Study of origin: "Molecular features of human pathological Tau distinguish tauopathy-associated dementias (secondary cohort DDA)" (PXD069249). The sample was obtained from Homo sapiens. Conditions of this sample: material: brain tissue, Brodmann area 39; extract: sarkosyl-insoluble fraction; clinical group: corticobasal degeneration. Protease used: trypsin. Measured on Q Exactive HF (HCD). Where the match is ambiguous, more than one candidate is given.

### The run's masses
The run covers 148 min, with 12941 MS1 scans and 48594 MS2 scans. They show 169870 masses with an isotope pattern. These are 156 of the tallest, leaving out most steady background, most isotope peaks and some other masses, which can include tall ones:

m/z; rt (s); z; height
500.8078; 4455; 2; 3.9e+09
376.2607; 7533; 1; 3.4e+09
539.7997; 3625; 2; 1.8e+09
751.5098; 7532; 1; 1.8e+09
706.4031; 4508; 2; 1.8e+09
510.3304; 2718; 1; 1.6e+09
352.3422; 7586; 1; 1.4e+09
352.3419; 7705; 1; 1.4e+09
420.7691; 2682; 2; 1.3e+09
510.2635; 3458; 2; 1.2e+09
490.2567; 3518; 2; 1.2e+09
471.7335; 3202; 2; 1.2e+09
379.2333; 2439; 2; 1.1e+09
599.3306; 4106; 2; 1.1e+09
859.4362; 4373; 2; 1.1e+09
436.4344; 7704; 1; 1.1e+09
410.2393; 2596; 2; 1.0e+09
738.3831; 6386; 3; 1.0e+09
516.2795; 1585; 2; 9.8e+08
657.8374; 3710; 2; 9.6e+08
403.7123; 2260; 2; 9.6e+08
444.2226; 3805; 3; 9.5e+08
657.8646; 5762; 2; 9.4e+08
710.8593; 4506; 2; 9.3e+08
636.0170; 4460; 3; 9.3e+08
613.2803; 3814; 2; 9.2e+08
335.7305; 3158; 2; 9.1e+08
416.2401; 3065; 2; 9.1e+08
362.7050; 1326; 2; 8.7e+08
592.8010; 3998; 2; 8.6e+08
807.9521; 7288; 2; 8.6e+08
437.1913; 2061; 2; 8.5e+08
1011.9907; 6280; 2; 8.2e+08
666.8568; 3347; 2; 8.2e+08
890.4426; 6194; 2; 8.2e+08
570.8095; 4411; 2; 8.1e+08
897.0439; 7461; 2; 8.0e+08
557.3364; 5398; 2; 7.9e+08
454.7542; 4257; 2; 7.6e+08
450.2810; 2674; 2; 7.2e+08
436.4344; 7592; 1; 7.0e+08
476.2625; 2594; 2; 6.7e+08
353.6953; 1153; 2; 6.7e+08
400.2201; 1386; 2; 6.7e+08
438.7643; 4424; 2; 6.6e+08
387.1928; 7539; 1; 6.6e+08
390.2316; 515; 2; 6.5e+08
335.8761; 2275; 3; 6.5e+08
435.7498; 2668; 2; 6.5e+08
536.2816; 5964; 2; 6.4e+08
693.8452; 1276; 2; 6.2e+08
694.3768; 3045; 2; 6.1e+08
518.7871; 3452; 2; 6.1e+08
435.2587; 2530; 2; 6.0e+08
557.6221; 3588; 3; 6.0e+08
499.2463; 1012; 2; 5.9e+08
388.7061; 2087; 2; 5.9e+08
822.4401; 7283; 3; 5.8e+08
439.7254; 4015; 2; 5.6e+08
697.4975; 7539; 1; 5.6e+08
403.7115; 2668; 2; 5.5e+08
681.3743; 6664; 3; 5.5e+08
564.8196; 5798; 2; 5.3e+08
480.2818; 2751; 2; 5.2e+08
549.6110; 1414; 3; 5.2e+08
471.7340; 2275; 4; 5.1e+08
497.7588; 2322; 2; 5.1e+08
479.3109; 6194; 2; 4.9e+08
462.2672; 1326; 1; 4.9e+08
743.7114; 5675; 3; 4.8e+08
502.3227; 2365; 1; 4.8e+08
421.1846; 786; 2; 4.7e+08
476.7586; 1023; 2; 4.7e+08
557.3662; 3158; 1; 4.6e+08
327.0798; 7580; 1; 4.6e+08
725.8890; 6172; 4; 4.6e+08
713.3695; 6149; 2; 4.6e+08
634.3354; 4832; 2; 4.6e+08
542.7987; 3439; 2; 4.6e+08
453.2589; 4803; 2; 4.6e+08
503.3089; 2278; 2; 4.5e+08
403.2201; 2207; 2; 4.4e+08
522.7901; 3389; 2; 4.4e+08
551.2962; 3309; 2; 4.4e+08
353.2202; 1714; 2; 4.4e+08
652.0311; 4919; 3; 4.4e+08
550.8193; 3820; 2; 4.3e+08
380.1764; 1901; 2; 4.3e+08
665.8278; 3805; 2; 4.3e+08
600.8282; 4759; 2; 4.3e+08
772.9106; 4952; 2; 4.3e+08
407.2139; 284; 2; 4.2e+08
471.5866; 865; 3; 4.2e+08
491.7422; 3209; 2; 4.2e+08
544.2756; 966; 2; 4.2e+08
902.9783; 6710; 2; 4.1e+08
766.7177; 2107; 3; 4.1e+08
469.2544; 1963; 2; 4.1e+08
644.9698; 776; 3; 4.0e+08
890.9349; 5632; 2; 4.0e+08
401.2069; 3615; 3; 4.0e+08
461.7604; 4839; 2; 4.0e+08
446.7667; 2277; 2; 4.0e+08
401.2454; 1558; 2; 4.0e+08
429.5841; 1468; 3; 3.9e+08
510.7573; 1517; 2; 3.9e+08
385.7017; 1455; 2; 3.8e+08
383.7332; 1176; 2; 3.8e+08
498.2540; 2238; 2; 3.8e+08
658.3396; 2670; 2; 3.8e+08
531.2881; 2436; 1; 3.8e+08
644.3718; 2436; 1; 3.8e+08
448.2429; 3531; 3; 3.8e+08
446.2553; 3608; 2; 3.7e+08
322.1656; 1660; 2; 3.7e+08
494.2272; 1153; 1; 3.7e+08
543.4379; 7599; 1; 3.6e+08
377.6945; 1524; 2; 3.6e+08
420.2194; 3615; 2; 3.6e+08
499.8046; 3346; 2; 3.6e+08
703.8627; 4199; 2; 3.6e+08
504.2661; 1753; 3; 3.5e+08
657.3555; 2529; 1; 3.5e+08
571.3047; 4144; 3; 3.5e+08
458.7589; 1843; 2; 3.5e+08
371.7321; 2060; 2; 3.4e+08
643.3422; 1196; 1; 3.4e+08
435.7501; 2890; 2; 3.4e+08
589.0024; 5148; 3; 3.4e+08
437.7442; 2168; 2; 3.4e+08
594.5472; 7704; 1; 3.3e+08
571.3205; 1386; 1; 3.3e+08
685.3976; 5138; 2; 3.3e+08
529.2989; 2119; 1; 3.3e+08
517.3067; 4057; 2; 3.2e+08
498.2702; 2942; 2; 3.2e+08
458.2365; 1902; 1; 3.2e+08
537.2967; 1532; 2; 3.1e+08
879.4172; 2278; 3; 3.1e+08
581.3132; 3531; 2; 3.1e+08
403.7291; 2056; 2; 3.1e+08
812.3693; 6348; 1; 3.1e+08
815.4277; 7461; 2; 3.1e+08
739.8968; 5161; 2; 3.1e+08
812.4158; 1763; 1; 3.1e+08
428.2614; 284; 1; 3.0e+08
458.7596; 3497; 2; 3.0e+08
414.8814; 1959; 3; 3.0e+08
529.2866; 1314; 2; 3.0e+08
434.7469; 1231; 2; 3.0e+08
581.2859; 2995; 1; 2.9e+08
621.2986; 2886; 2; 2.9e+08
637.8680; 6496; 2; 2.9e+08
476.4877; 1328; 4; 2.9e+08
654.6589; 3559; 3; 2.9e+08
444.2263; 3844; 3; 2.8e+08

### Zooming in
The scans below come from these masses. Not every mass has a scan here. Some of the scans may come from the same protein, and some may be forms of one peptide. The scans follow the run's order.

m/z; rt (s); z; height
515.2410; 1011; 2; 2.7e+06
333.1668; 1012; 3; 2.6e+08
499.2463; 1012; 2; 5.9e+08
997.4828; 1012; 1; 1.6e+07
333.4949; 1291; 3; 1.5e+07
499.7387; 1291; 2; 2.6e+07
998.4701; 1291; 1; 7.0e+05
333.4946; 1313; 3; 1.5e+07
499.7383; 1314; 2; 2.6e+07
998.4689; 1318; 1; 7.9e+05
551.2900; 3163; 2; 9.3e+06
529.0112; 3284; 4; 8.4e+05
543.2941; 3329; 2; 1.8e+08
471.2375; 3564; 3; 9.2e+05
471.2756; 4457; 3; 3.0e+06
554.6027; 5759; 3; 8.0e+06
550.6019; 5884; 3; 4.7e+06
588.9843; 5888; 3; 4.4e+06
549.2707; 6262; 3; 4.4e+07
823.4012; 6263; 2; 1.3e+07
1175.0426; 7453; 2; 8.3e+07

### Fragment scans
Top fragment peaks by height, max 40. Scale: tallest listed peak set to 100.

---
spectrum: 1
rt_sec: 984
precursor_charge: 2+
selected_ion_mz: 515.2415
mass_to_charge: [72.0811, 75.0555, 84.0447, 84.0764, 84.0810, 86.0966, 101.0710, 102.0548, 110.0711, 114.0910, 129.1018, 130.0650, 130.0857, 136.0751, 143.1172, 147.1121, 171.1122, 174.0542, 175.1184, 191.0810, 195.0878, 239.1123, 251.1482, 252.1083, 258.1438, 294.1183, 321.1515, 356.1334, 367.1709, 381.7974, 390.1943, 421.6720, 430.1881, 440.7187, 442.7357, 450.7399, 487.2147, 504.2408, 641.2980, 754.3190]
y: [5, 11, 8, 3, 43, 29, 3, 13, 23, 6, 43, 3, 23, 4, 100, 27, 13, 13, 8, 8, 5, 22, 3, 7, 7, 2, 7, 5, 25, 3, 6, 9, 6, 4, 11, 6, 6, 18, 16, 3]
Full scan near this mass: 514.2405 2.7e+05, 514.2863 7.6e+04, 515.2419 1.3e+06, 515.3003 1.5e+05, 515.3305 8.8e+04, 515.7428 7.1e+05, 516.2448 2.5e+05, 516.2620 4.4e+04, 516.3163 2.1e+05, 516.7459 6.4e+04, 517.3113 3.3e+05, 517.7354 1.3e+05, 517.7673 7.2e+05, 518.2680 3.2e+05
Assignment: GIW(+31.99)HNNEK
Estimated probability: 90%
Ions assigned: imm E-H2O 84.0447, imm K-NH3 84.0810, imm L/I 86.0966, imm E 102.0548, imm H 110.0711, y1-H2O 129.1018, y1-NH3 130.0857, a2 143.1172, y1 147.1121, b2 171.1122, internal HN 252.1083, y2-H2O 258.1438, y5++ 321.1515, internal W(+31.99)H 356.1334, y3 390.1943, y6-NH3++ 421.6720, y6++ 430.1881, y4-NH3 487.2147, y4 504.2408, y5 641.2980, b6 754.3190

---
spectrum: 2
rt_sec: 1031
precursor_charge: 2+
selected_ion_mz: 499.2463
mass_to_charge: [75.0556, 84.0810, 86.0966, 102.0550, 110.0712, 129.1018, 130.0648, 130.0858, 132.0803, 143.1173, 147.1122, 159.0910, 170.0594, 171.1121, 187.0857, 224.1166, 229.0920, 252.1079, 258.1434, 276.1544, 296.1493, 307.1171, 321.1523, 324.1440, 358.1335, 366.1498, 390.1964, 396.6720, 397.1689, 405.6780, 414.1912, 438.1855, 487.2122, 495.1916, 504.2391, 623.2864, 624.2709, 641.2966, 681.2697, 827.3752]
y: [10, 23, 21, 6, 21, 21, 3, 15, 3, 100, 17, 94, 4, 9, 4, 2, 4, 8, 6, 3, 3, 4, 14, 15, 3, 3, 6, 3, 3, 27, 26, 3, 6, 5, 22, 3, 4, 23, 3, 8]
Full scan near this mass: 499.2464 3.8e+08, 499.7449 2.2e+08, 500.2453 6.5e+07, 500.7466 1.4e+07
Against scan 1, this peptide measures about 31.99 Da lighter. Recurring here: scan 1's b2, y1, y3, y4, y5 and y5++. Moved by the same mass, divided by the ion's charge: scan 1's y6++ to 414.1912.
Assignment: GIWHNNEK
Estimated probability: 99%
Ions assigned: imm K-NH3 84.0810, imm L/I 86.0966, imm E 102.0550, imm H 110.0712, y1-H2O 129.1018, y1-NH3 130.0858, a2 143.1173, y1 147.1122, imm W 159.0910, b2 171.1121, internal NN 229.0920, internal HN 252.1079, y2-H2O 258.1434, y2 276.1544, internal WH-CO 296.1493, y5++ 321.1523, internal WH 324.1440, internal NNE 358.1335, internal HNN 366.1498, y3 390.1964, y6-NH3++ 405.6780, y6++ 414.1912, internal WHN 438.1855, y4-NH3 487.2122, internal HNNE 495.1916, y4 504.2391, y5-H2O 623.2864, y5-NH3 624.2709, y5 641.2966, y6 827.3752

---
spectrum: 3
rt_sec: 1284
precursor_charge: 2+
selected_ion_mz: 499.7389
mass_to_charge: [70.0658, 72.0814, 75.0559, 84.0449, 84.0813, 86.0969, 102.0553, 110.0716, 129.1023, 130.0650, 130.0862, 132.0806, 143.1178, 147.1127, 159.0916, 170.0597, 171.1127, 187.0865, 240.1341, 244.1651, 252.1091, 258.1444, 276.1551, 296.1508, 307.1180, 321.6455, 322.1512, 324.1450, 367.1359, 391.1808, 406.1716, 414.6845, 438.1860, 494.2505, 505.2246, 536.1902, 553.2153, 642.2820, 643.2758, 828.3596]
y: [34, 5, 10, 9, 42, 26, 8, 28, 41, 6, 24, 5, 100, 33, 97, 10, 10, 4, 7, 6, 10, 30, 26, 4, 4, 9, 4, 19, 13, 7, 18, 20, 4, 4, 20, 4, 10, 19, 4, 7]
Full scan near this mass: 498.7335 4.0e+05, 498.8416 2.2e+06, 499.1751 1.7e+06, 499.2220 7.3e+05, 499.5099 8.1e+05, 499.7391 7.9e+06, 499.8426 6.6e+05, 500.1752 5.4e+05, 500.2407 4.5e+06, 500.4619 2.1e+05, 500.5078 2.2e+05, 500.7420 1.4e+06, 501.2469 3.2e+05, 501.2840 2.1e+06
Relative to scan 2, the neutral mass is about 0.99 Da heavier. The peaks in common include scan 2's b2, y1 and y2. Moved by the same mass, divided by the ion's charge: that scan's y3 to 391.1808, y4 to 505.2246, y5 to 642.2820, y5++ to 321.6455, y6 to 828.3596.
Assignment: GIWHNN(+0.98)EK
Estimated probability: 95%
Ions assigned: imm E-H2O 84.0449, imm K-NH3 84.0813, imm L/I 86.0969, imm E 102.0553, imm H 110.0716, y1-H2O 129.1023, y1-NH3 130.0862, a2 143.1178, y1 147.1127, imm W 159.0916, b2 171.1127, internal HN 252.1091, y2-H2O 258.1444, y2 276.1551, internal WH-CO 296.1508, y5++ 321.6455, internal WH 324.1450, internal HNN(+0.98) 367.1359, y3 391.1808, y6-NH3++ 406.1716, y6++ 414.6845, internal WHN 438.1860, b4 494.2505, y4 505.2246, internal WHNN(+0.98) 553.2153, y5 642.2820, y6 828.3596

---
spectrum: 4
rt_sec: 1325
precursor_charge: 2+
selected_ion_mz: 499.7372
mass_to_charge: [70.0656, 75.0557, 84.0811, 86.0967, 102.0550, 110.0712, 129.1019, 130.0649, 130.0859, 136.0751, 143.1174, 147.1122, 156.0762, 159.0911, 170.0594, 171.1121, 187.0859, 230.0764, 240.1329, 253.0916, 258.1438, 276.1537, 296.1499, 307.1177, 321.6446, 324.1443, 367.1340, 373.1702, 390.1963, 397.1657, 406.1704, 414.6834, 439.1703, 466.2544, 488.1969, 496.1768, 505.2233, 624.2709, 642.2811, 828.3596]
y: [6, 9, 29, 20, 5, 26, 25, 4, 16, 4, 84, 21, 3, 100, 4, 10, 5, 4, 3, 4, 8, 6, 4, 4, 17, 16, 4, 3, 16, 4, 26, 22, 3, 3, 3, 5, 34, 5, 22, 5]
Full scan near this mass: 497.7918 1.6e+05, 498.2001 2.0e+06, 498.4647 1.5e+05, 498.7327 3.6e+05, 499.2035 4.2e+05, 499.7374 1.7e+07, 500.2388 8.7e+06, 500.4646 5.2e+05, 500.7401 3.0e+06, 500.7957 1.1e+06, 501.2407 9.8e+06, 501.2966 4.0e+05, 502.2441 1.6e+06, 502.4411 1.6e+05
The same precursor as scan 3. A modification may sit on another residue here, which would move the fragments between the two sites. The peaks in common include scan 3's b2, y1, y2, y4, y5, y5++, y6 and y6++.
Assignment: GIWHN(+0.98)NEK
Estimated probability: 98%
Ions assigned: imm K-NH3 84.0811, imm L/I 86.0967, imm E 102.0550, imm H 110.0712, y1-H2O 129.1019, y1-NH3 130.0859, a2 143.1174, y1 147.1122, imm W 159.0911, b2 171.1121, internal N(+0.98)N 230.0764, internal HN(+0.98) 253.0916, y2-H2O 258.1438, y2 276.1537, internal WH-CO 296.1499, y5++ 321.6446, internal WH 324.1443, internal HN(+0.98)N 367.1340, y3-NH3 373.1702, y3 390.1963, y6-NH3++ 406.1704, y6++ 414.6834, internal WHN(+0.98) 439.1703, y4-NH3 488.1969, internal HN(+0.98)NE 496.1768, y4 505.2233, y5-H2O 624.2709, y5 642.2811, y6 828.3596

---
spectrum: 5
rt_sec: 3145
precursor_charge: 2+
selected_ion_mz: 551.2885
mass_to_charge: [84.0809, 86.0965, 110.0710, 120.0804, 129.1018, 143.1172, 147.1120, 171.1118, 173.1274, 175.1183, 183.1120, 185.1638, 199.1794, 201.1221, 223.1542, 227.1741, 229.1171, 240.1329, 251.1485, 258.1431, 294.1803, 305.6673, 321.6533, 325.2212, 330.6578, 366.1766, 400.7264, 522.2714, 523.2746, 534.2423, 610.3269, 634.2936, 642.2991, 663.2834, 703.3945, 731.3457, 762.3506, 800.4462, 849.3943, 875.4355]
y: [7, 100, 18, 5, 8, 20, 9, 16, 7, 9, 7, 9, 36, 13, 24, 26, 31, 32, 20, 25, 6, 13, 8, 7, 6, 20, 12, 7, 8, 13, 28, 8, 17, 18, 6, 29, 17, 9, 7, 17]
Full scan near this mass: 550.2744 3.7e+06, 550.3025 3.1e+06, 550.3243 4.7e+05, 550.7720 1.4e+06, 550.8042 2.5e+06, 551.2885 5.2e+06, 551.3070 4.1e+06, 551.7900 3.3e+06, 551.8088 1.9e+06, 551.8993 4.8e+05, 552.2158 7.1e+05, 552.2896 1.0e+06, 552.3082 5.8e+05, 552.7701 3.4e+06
Assignment: GLSLPP(+15.99)AC(+71.04)TR
Estimated probability: 70%
Ions assigned: imm L/I 86.0965, a2 143.1172, b2 171.1118, y1 175.1183, b3-H2O 240.1329, b3 258.1431, y6++ 366.1766, y5 634.2936, y6 731.3457

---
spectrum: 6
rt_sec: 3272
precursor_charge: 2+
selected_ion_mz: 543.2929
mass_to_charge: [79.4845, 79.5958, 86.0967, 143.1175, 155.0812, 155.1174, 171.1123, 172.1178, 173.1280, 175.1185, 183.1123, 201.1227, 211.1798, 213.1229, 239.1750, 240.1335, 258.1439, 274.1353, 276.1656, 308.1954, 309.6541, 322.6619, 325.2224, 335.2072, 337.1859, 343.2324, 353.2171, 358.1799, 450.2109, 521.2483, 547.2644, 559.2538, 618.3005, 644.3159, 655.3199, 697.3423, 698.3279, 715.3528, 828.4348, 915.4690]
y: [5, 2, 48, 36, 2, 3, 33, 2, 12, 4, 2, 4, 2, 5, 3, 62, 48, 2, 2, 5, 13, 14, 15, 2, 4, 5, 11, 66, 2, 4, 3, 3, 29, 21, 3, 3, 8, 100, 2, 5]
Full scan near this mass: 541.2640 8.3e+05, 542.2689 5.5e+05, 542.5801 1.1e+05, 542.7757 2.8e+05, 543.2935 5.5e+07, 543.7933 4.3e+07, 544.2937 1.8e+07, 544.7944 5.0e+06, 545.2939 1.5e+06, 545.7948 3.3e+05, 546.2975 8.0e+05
Assignment: GLSLPPAC(+71.04)TR
Estimated probability: 99%
Ions assigned: imm L/I 86.0967, a2 143.1175, b2 171.1123, b2 isotope 172.1178, internal LS-CO 173.1280, y1 175.1185, internal LS-H2O 183.1123, internal LS 201.1227, b3-H2O 240.1335, b3 258.1439, y2 276.1656, internal LPP 308.1954, y5++ 309.6541, b4-H2O 353.2171, y6++ 358.1799, y3 450.2109, y4 521.2483, y5 618.3005, y6-H2O 697.3423, y6-NH3 698.3279, y6 715.3528, y7 828.4348, y8 915.4690

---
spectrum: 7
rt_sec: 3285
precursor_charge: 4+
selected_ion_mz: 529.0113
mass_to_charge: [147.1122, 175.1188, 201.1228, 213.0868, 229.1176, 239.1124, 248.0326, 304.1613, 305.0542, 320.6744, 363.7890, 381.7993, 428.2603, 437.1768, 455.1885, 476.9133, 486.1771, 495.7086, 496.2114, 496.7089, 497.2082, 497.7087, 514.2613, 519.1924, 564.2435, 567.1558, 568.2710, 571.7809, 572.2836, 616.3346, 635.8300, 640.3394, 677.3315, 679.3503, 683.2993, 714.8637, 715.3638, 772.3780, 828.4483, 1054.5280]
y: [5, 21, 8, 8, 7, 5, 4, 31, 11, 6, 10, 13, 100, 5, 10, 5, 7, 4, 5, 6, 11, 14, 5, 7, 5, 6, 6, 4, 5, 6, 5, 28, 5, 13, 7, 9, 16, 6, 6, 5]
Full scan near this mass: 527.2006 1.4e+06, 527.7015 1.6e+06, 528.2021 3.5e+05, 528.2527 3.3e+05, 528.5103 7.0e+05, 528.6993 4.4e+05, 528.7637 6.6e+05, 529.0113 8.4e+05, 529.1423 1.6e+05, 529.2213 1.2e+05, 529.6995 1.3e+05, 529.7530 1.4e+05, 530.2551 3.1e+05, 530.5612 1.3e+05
Assignment: HTTDLDASKIRSGYFDER picked at isotope +2
Estimated probability: 99%
Ions assigned: y1 175.1188, b2 239.1124, y2 304.1613, b4-H2O 437.1768, b4 455.1885, y12+++ 476.9133, b5 568.2710, y9++ 571.7809, y9++ isotope 572.2836, y10++ 635.8300, y11++ 679.3503, b6 683.2993, y12++ 714.8637, y12++ isotope 715.3638, y13++ 772.3780

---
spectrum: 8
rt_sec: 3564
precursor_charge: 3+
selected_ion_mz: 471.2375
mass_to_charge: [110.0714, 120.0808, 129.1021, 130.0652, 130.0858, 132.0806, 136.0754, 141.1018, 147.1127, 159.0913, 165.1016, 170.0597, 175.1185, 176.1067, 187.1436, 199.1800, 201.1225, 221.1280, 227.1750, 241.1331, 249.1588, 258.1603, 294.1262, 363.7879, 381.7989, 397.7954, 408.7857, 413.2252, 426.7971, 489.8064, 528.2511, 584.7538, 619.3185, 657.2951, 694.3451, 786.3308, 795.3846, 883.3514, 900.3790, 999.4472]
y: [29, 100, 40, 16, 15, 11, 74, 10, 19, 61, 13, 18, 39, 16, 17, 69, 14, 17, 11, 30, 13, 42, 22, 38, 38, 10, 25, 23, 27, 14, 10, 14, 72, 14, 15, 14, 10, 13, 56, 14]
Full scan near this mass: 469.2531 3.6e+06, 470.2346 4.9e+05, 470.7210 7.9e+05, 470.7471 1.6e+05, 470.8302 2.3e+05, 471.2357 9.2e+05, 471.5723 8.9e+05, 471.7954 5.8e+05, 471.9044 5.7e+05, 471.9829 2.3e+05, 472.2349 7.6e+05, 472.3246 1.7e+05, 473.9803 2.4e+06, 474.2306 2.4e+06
Assignment: LIWVNEEDHTR
Estimated probability: 99%
Ions assigned: imm H 110.0714, imm W 159.0913, y1 175.1185, a2 199.1800, b2 227.1750, y3 413.2252, y4 528.2511, y9-NH3++ 584.7538, y5 657.2951, y6 786.3308, y7-NH3 883.3514, y7 900.3790, y8 999.4472

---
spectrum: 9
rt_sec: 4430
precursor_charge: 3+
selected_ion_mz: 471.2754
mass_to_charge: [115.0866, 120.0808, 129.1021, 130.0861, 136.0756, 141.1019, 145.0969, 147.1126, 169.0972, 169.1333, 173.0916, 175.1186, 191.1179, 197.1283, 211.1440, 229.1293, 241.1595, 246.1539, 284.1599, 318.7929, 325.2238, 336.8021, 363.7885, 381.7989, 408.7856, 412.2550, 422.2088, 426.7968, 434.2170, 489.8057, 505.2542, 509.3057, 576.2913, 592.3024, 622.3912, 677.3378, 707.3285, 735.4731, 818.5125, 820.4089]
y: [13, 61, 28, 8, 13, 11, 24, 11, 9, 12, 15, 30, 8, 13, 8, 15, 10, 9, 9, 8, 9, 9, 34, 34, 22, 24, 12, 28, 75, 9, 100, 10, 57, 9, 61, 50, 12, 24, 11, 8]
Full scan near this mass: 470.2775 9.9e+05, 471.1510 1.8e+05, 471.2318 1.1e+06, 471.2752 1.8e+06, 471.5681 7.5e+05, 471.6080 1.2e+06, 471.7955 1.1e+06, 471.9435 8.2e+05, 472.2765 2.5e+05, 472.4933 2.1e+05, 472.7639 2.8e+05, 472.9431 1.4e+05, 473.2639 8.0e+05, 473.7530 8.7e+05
Assignment: KPVSPLLTAAGMAR
Estimated probability: 99%
Ions assigned: internal TA-CO 145.0969, internal PV-CO 169.1333, internal TA 173.0916, y1 175.1186, internal PV 197.1283, internal PL 211.1440, y2-NH3 229.1293, y2 246.1539, internal PVS 284.1599, b3 325.2238, b4 412.2550, y4 434.2170, b10++ 489.8057, y5 505.2542, b5 509.3057, y6 576.2913, b6 622.3912, y7 677.3378, b7 735.4731, b8-H2O 818.5125

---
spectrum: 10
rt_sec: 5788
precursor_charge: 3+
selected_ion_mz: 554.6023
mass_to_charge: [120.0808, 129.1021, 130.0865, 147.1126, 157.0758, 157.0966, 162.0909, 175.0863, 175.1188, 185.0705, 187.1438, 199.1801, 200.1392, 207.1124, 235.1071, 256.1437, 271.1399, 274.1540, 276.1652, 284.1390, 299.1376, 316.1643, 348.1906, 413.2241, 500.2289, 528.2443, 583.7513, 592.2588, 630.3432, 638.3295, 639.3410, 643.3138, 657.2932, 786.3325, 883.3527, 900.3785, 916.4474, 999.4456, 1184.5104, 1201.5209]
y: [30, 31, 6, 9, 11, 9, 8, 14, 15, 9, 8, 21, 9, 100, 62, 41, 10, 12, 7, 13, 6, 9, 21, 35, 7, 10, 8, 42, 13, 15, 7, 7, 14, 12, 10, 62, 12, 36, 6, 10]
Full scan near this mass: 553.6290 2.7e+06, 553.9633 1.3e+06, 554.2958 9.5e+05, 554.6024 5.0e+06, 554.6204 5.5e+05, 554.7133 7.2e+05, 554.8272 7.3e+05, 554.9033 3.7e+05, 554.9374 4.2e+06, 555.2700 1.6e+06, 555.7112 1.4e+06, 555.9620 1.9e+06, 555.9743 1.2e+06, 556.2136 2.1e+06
Against scan 8, the neutral mass is about 250.09 Da heavier. Shared peaks include scan 8's y1, y3, y5, y6, y7 and y8.
Assignment: SFLIW(+15.99)VNEEDHTR
Estimated probability: 90%
Ions assigned: imm F 120.0808, y1 175.1188, b2 235.1071, y2 276.1652, internal IW(+15.99) 316.1643, b3 348.1906, y3 413.2241, y8++ 500.2289, y9-H2O++ 592.2588, y5 657.2932, y6 786.3325, y7-NH3 883.3527, y7 900.3785, y8 999.4456, y9 1201.5209

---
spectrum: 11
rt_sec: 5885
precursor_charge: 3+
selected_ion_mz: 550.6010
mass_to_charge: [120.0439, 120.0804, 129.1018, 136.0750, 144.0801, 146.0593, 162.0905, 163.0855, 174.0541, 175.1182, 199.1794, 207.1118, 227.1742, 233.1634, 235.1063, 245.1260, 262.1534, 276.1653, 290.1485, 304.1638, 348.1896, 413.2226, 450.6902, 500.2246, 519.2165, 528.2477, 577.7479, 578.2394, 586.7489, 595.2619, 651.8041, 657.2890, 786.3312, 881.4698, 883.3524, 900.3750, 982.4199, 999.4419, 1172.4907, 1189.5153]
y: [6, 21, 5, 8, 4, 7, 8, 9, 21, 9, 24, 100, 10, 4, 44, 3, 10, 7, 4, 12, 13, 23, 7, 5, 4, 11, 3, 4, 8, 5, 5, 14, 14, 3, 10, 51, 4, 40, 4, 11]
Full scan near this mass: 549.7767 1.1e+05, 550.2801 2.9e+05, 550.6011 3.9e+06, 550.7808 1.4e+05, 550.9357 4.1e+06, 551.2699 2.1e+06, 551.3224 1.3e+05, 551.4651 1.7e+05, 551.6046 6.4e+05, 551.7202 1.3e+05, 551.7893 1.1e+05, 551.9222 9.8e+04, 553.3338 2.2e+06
Against scan 10, the neutral mass is about 12.00 Da lighter. Recurring here: scan 10's y1, y2, y3, y5, y6, y7, y8 and y8++. Moved by the same mass: scan 10's y9 to 1189.5153.
Assignment: SFLIW(+3.99)VNEEDHTR
Estimated probability: 90%
Ions assigned: imm F 120.0804, y1 175.1182, internal LI-CO 199.1794, a2 207.1118, internal LI 227.1742, b2 235.1063, internal W(+3.99)V-CO 262.1534, y2 276.1653, internal W(+3.99)V 290.1485, internal IW(+3.99) 304.1638, b3 348.1896, y3 413.2226, y7++ 450.6902, y8++ 500.2246, y4 528.2477, y9-NH3++ 586.7489, y9++ 595.2619, y10++ 651.8041, y5 657.2890, y6 786.3312, y7-NH3 883.3524, y7 900.3750, y8-NH3 982.4199, y8 999.4419, y9-NH3 1172.4907, y9 1189.5153

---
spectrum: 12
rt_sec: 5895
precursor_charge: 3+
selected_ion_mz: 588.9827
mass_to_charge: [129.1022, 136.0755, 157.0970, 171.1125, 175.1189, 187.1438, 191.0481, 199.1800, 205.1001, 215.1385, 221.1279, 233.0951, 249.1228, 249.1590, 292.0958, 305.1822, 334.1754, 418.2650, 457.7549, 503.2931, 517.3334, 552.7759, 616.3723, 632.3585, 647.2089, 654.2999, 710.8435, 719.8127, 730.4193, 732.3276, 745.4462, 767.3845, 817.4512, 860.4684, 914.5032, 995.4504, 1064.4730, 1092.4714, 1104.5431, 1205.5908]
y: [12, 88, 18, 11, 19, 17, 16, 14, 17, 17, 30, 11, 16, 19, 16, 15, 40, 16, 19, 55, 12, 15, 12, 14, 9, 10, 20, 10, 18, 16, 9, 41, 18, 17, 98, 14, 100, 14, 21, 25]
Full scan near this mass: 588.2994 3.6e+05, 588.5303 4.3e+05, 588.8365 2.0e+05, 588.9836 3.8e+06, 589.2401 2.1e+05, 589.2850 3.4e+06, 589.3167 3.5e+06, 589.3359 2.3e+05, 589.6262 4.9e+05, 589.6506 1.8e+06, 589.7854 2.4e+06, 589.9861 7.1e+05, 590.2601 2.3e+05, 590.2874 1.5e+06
Assignment: LGYILTC(+71.04)P(+15.99)SNLGTGLR
Estimated probability: 45%
Ions assigned: imm Y 136.0755, b2 171.1125, y1 175.1189, b3 334.1754, y5 503.2931, y10++ 552.7759, y6 616.3723, y7 730.4193, y8 817.4512, y10 1104.5431, y11 1205.5908

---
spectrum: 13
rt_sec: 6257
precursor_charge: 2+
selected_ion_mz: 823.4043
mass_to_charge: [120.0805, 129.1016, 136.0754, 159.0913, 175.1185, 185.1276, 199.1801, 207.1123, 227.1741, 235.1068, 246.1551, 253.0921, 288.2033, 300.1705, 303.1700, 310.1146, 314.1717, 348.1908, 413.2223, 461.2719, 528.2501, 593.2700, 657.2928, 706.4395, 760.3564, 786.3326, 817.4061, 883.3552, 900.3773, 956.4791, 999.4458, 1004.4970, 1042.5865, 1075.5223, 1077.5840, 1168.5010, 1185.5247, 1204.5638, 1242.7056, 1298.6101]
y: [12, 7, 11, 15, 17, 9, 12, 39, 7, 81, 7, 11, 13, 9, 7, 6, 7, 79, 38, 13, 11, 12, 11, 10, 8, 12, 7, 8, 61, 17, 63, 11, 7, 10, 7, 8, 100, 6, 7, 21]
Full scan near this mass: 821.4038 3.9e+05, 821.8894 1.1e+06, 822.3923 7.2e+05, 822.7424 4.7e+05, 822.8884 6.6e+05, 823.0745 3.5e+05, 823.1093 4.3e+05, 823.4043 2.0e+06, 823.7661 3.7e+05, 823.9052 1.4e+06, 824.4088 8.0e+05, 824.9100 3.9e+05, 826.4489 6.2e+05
Against scan 11, the neutral mass is about 3.99 Da lighter. Recurring here: scan 11's b3, y1, y3, y4, y5, y6, y7 and y8. Shifted by that mass, divided by the ion's charge: scan 11's y9 to 1185.5247, y9++ to 593.2700.
Assignment: SFLIWVNEEDHTR
Estimated probability: 99%
Ions assigned: imm F 120.0805, imm W 159.0913, y1 175.1185, internal LI-CO 199.1801, a2 207.1123, internal LI 227.1741, b2 235.1068, internal DH 253.0921, internal IW 300.1705, b3 348.1908, y3 413.2223, b4 461.2719, y4 528.2501, y9++ 593.2700, y5 657.2928, y6 786.3326, y7-NH3 883.3552, y7 900.3773, y8 999.4458, y9-NH3 1168.5010, y9 1185.5247, y10 1298.6101

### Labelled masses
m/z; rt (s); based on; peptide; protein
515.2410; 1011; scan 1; GIW(+31.99)HNNEK; CKMT1A
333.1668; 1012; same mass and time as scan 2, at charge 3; GIWHNNEK; CKMT1A
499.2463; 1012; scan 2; GIWHNNEK; CKMT1A
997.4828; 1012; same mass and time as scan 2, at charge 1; GIWHNNEK; CKMT1A
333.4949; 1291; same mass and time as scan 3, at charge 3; GIWHNN(+0.98)EK; CKMT1A
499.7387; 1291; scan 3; GIWHNN(+0.98)EK; CKMT1A
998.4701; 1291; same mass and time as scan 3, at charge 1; GIWHNN(+0.98)EK; CKMT1A
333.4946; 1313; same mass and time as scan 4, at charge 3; GIWHN(+0.98)NEK; CKMT1A
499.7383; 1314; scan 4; GIWHN(+0.98)NEK; CKMT1A
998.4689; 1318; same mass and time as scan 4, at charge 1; GIWHN(+0.98)NEK; CKMT1A
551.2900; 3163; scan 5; GLSLPP(+15.99)AC(+71.04)TR (uncertain); CKMT1A (or a close relative), if the peptide is right
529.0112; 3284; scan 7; HTTDLDASKIRSGYFDER picked at isotope +2; CKMT1A
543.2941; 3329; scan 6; GLSLPPAC(+71.04)TR; CKMT1A (or a close relative)
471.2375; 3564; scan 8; LIWVNEEDHTR; CKMT1A
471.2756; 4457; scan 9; KPVSPLLTAAGMAR; CKMT1A
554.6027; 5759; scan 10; SFLIW(+15.99)VNEEDHTR; CKMT1A
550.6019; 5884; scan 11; SFLIW(+3.99)VNEEDHTR; CKMT1A
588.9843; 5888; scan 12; LGYILTC(+71.04)P(+15.99)SNLGTGLR (only a guess); CKMT1A (or a close relative), if the peptide is right
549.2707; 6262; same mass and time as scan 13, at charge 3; SFLIWVNEEDHTR; CKMT1A
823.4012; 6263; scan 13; SFLIWVNEEDHTR; CKMT1A
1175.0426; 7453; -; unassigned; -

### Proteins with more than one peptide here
- Scans 1, 2, 3, 4, 6, 7, 8, 9, 10, 11 and 13: 6 peptides of Creatine kinase U-type, mitochondrial (CKMT1A, P12532). These scans cover residues 140-157, 172-181, 229-242 and 249-269 of its 417 residues. 1 of the peptides could also come from a close relative. Scans 5 and 12 may belong here too.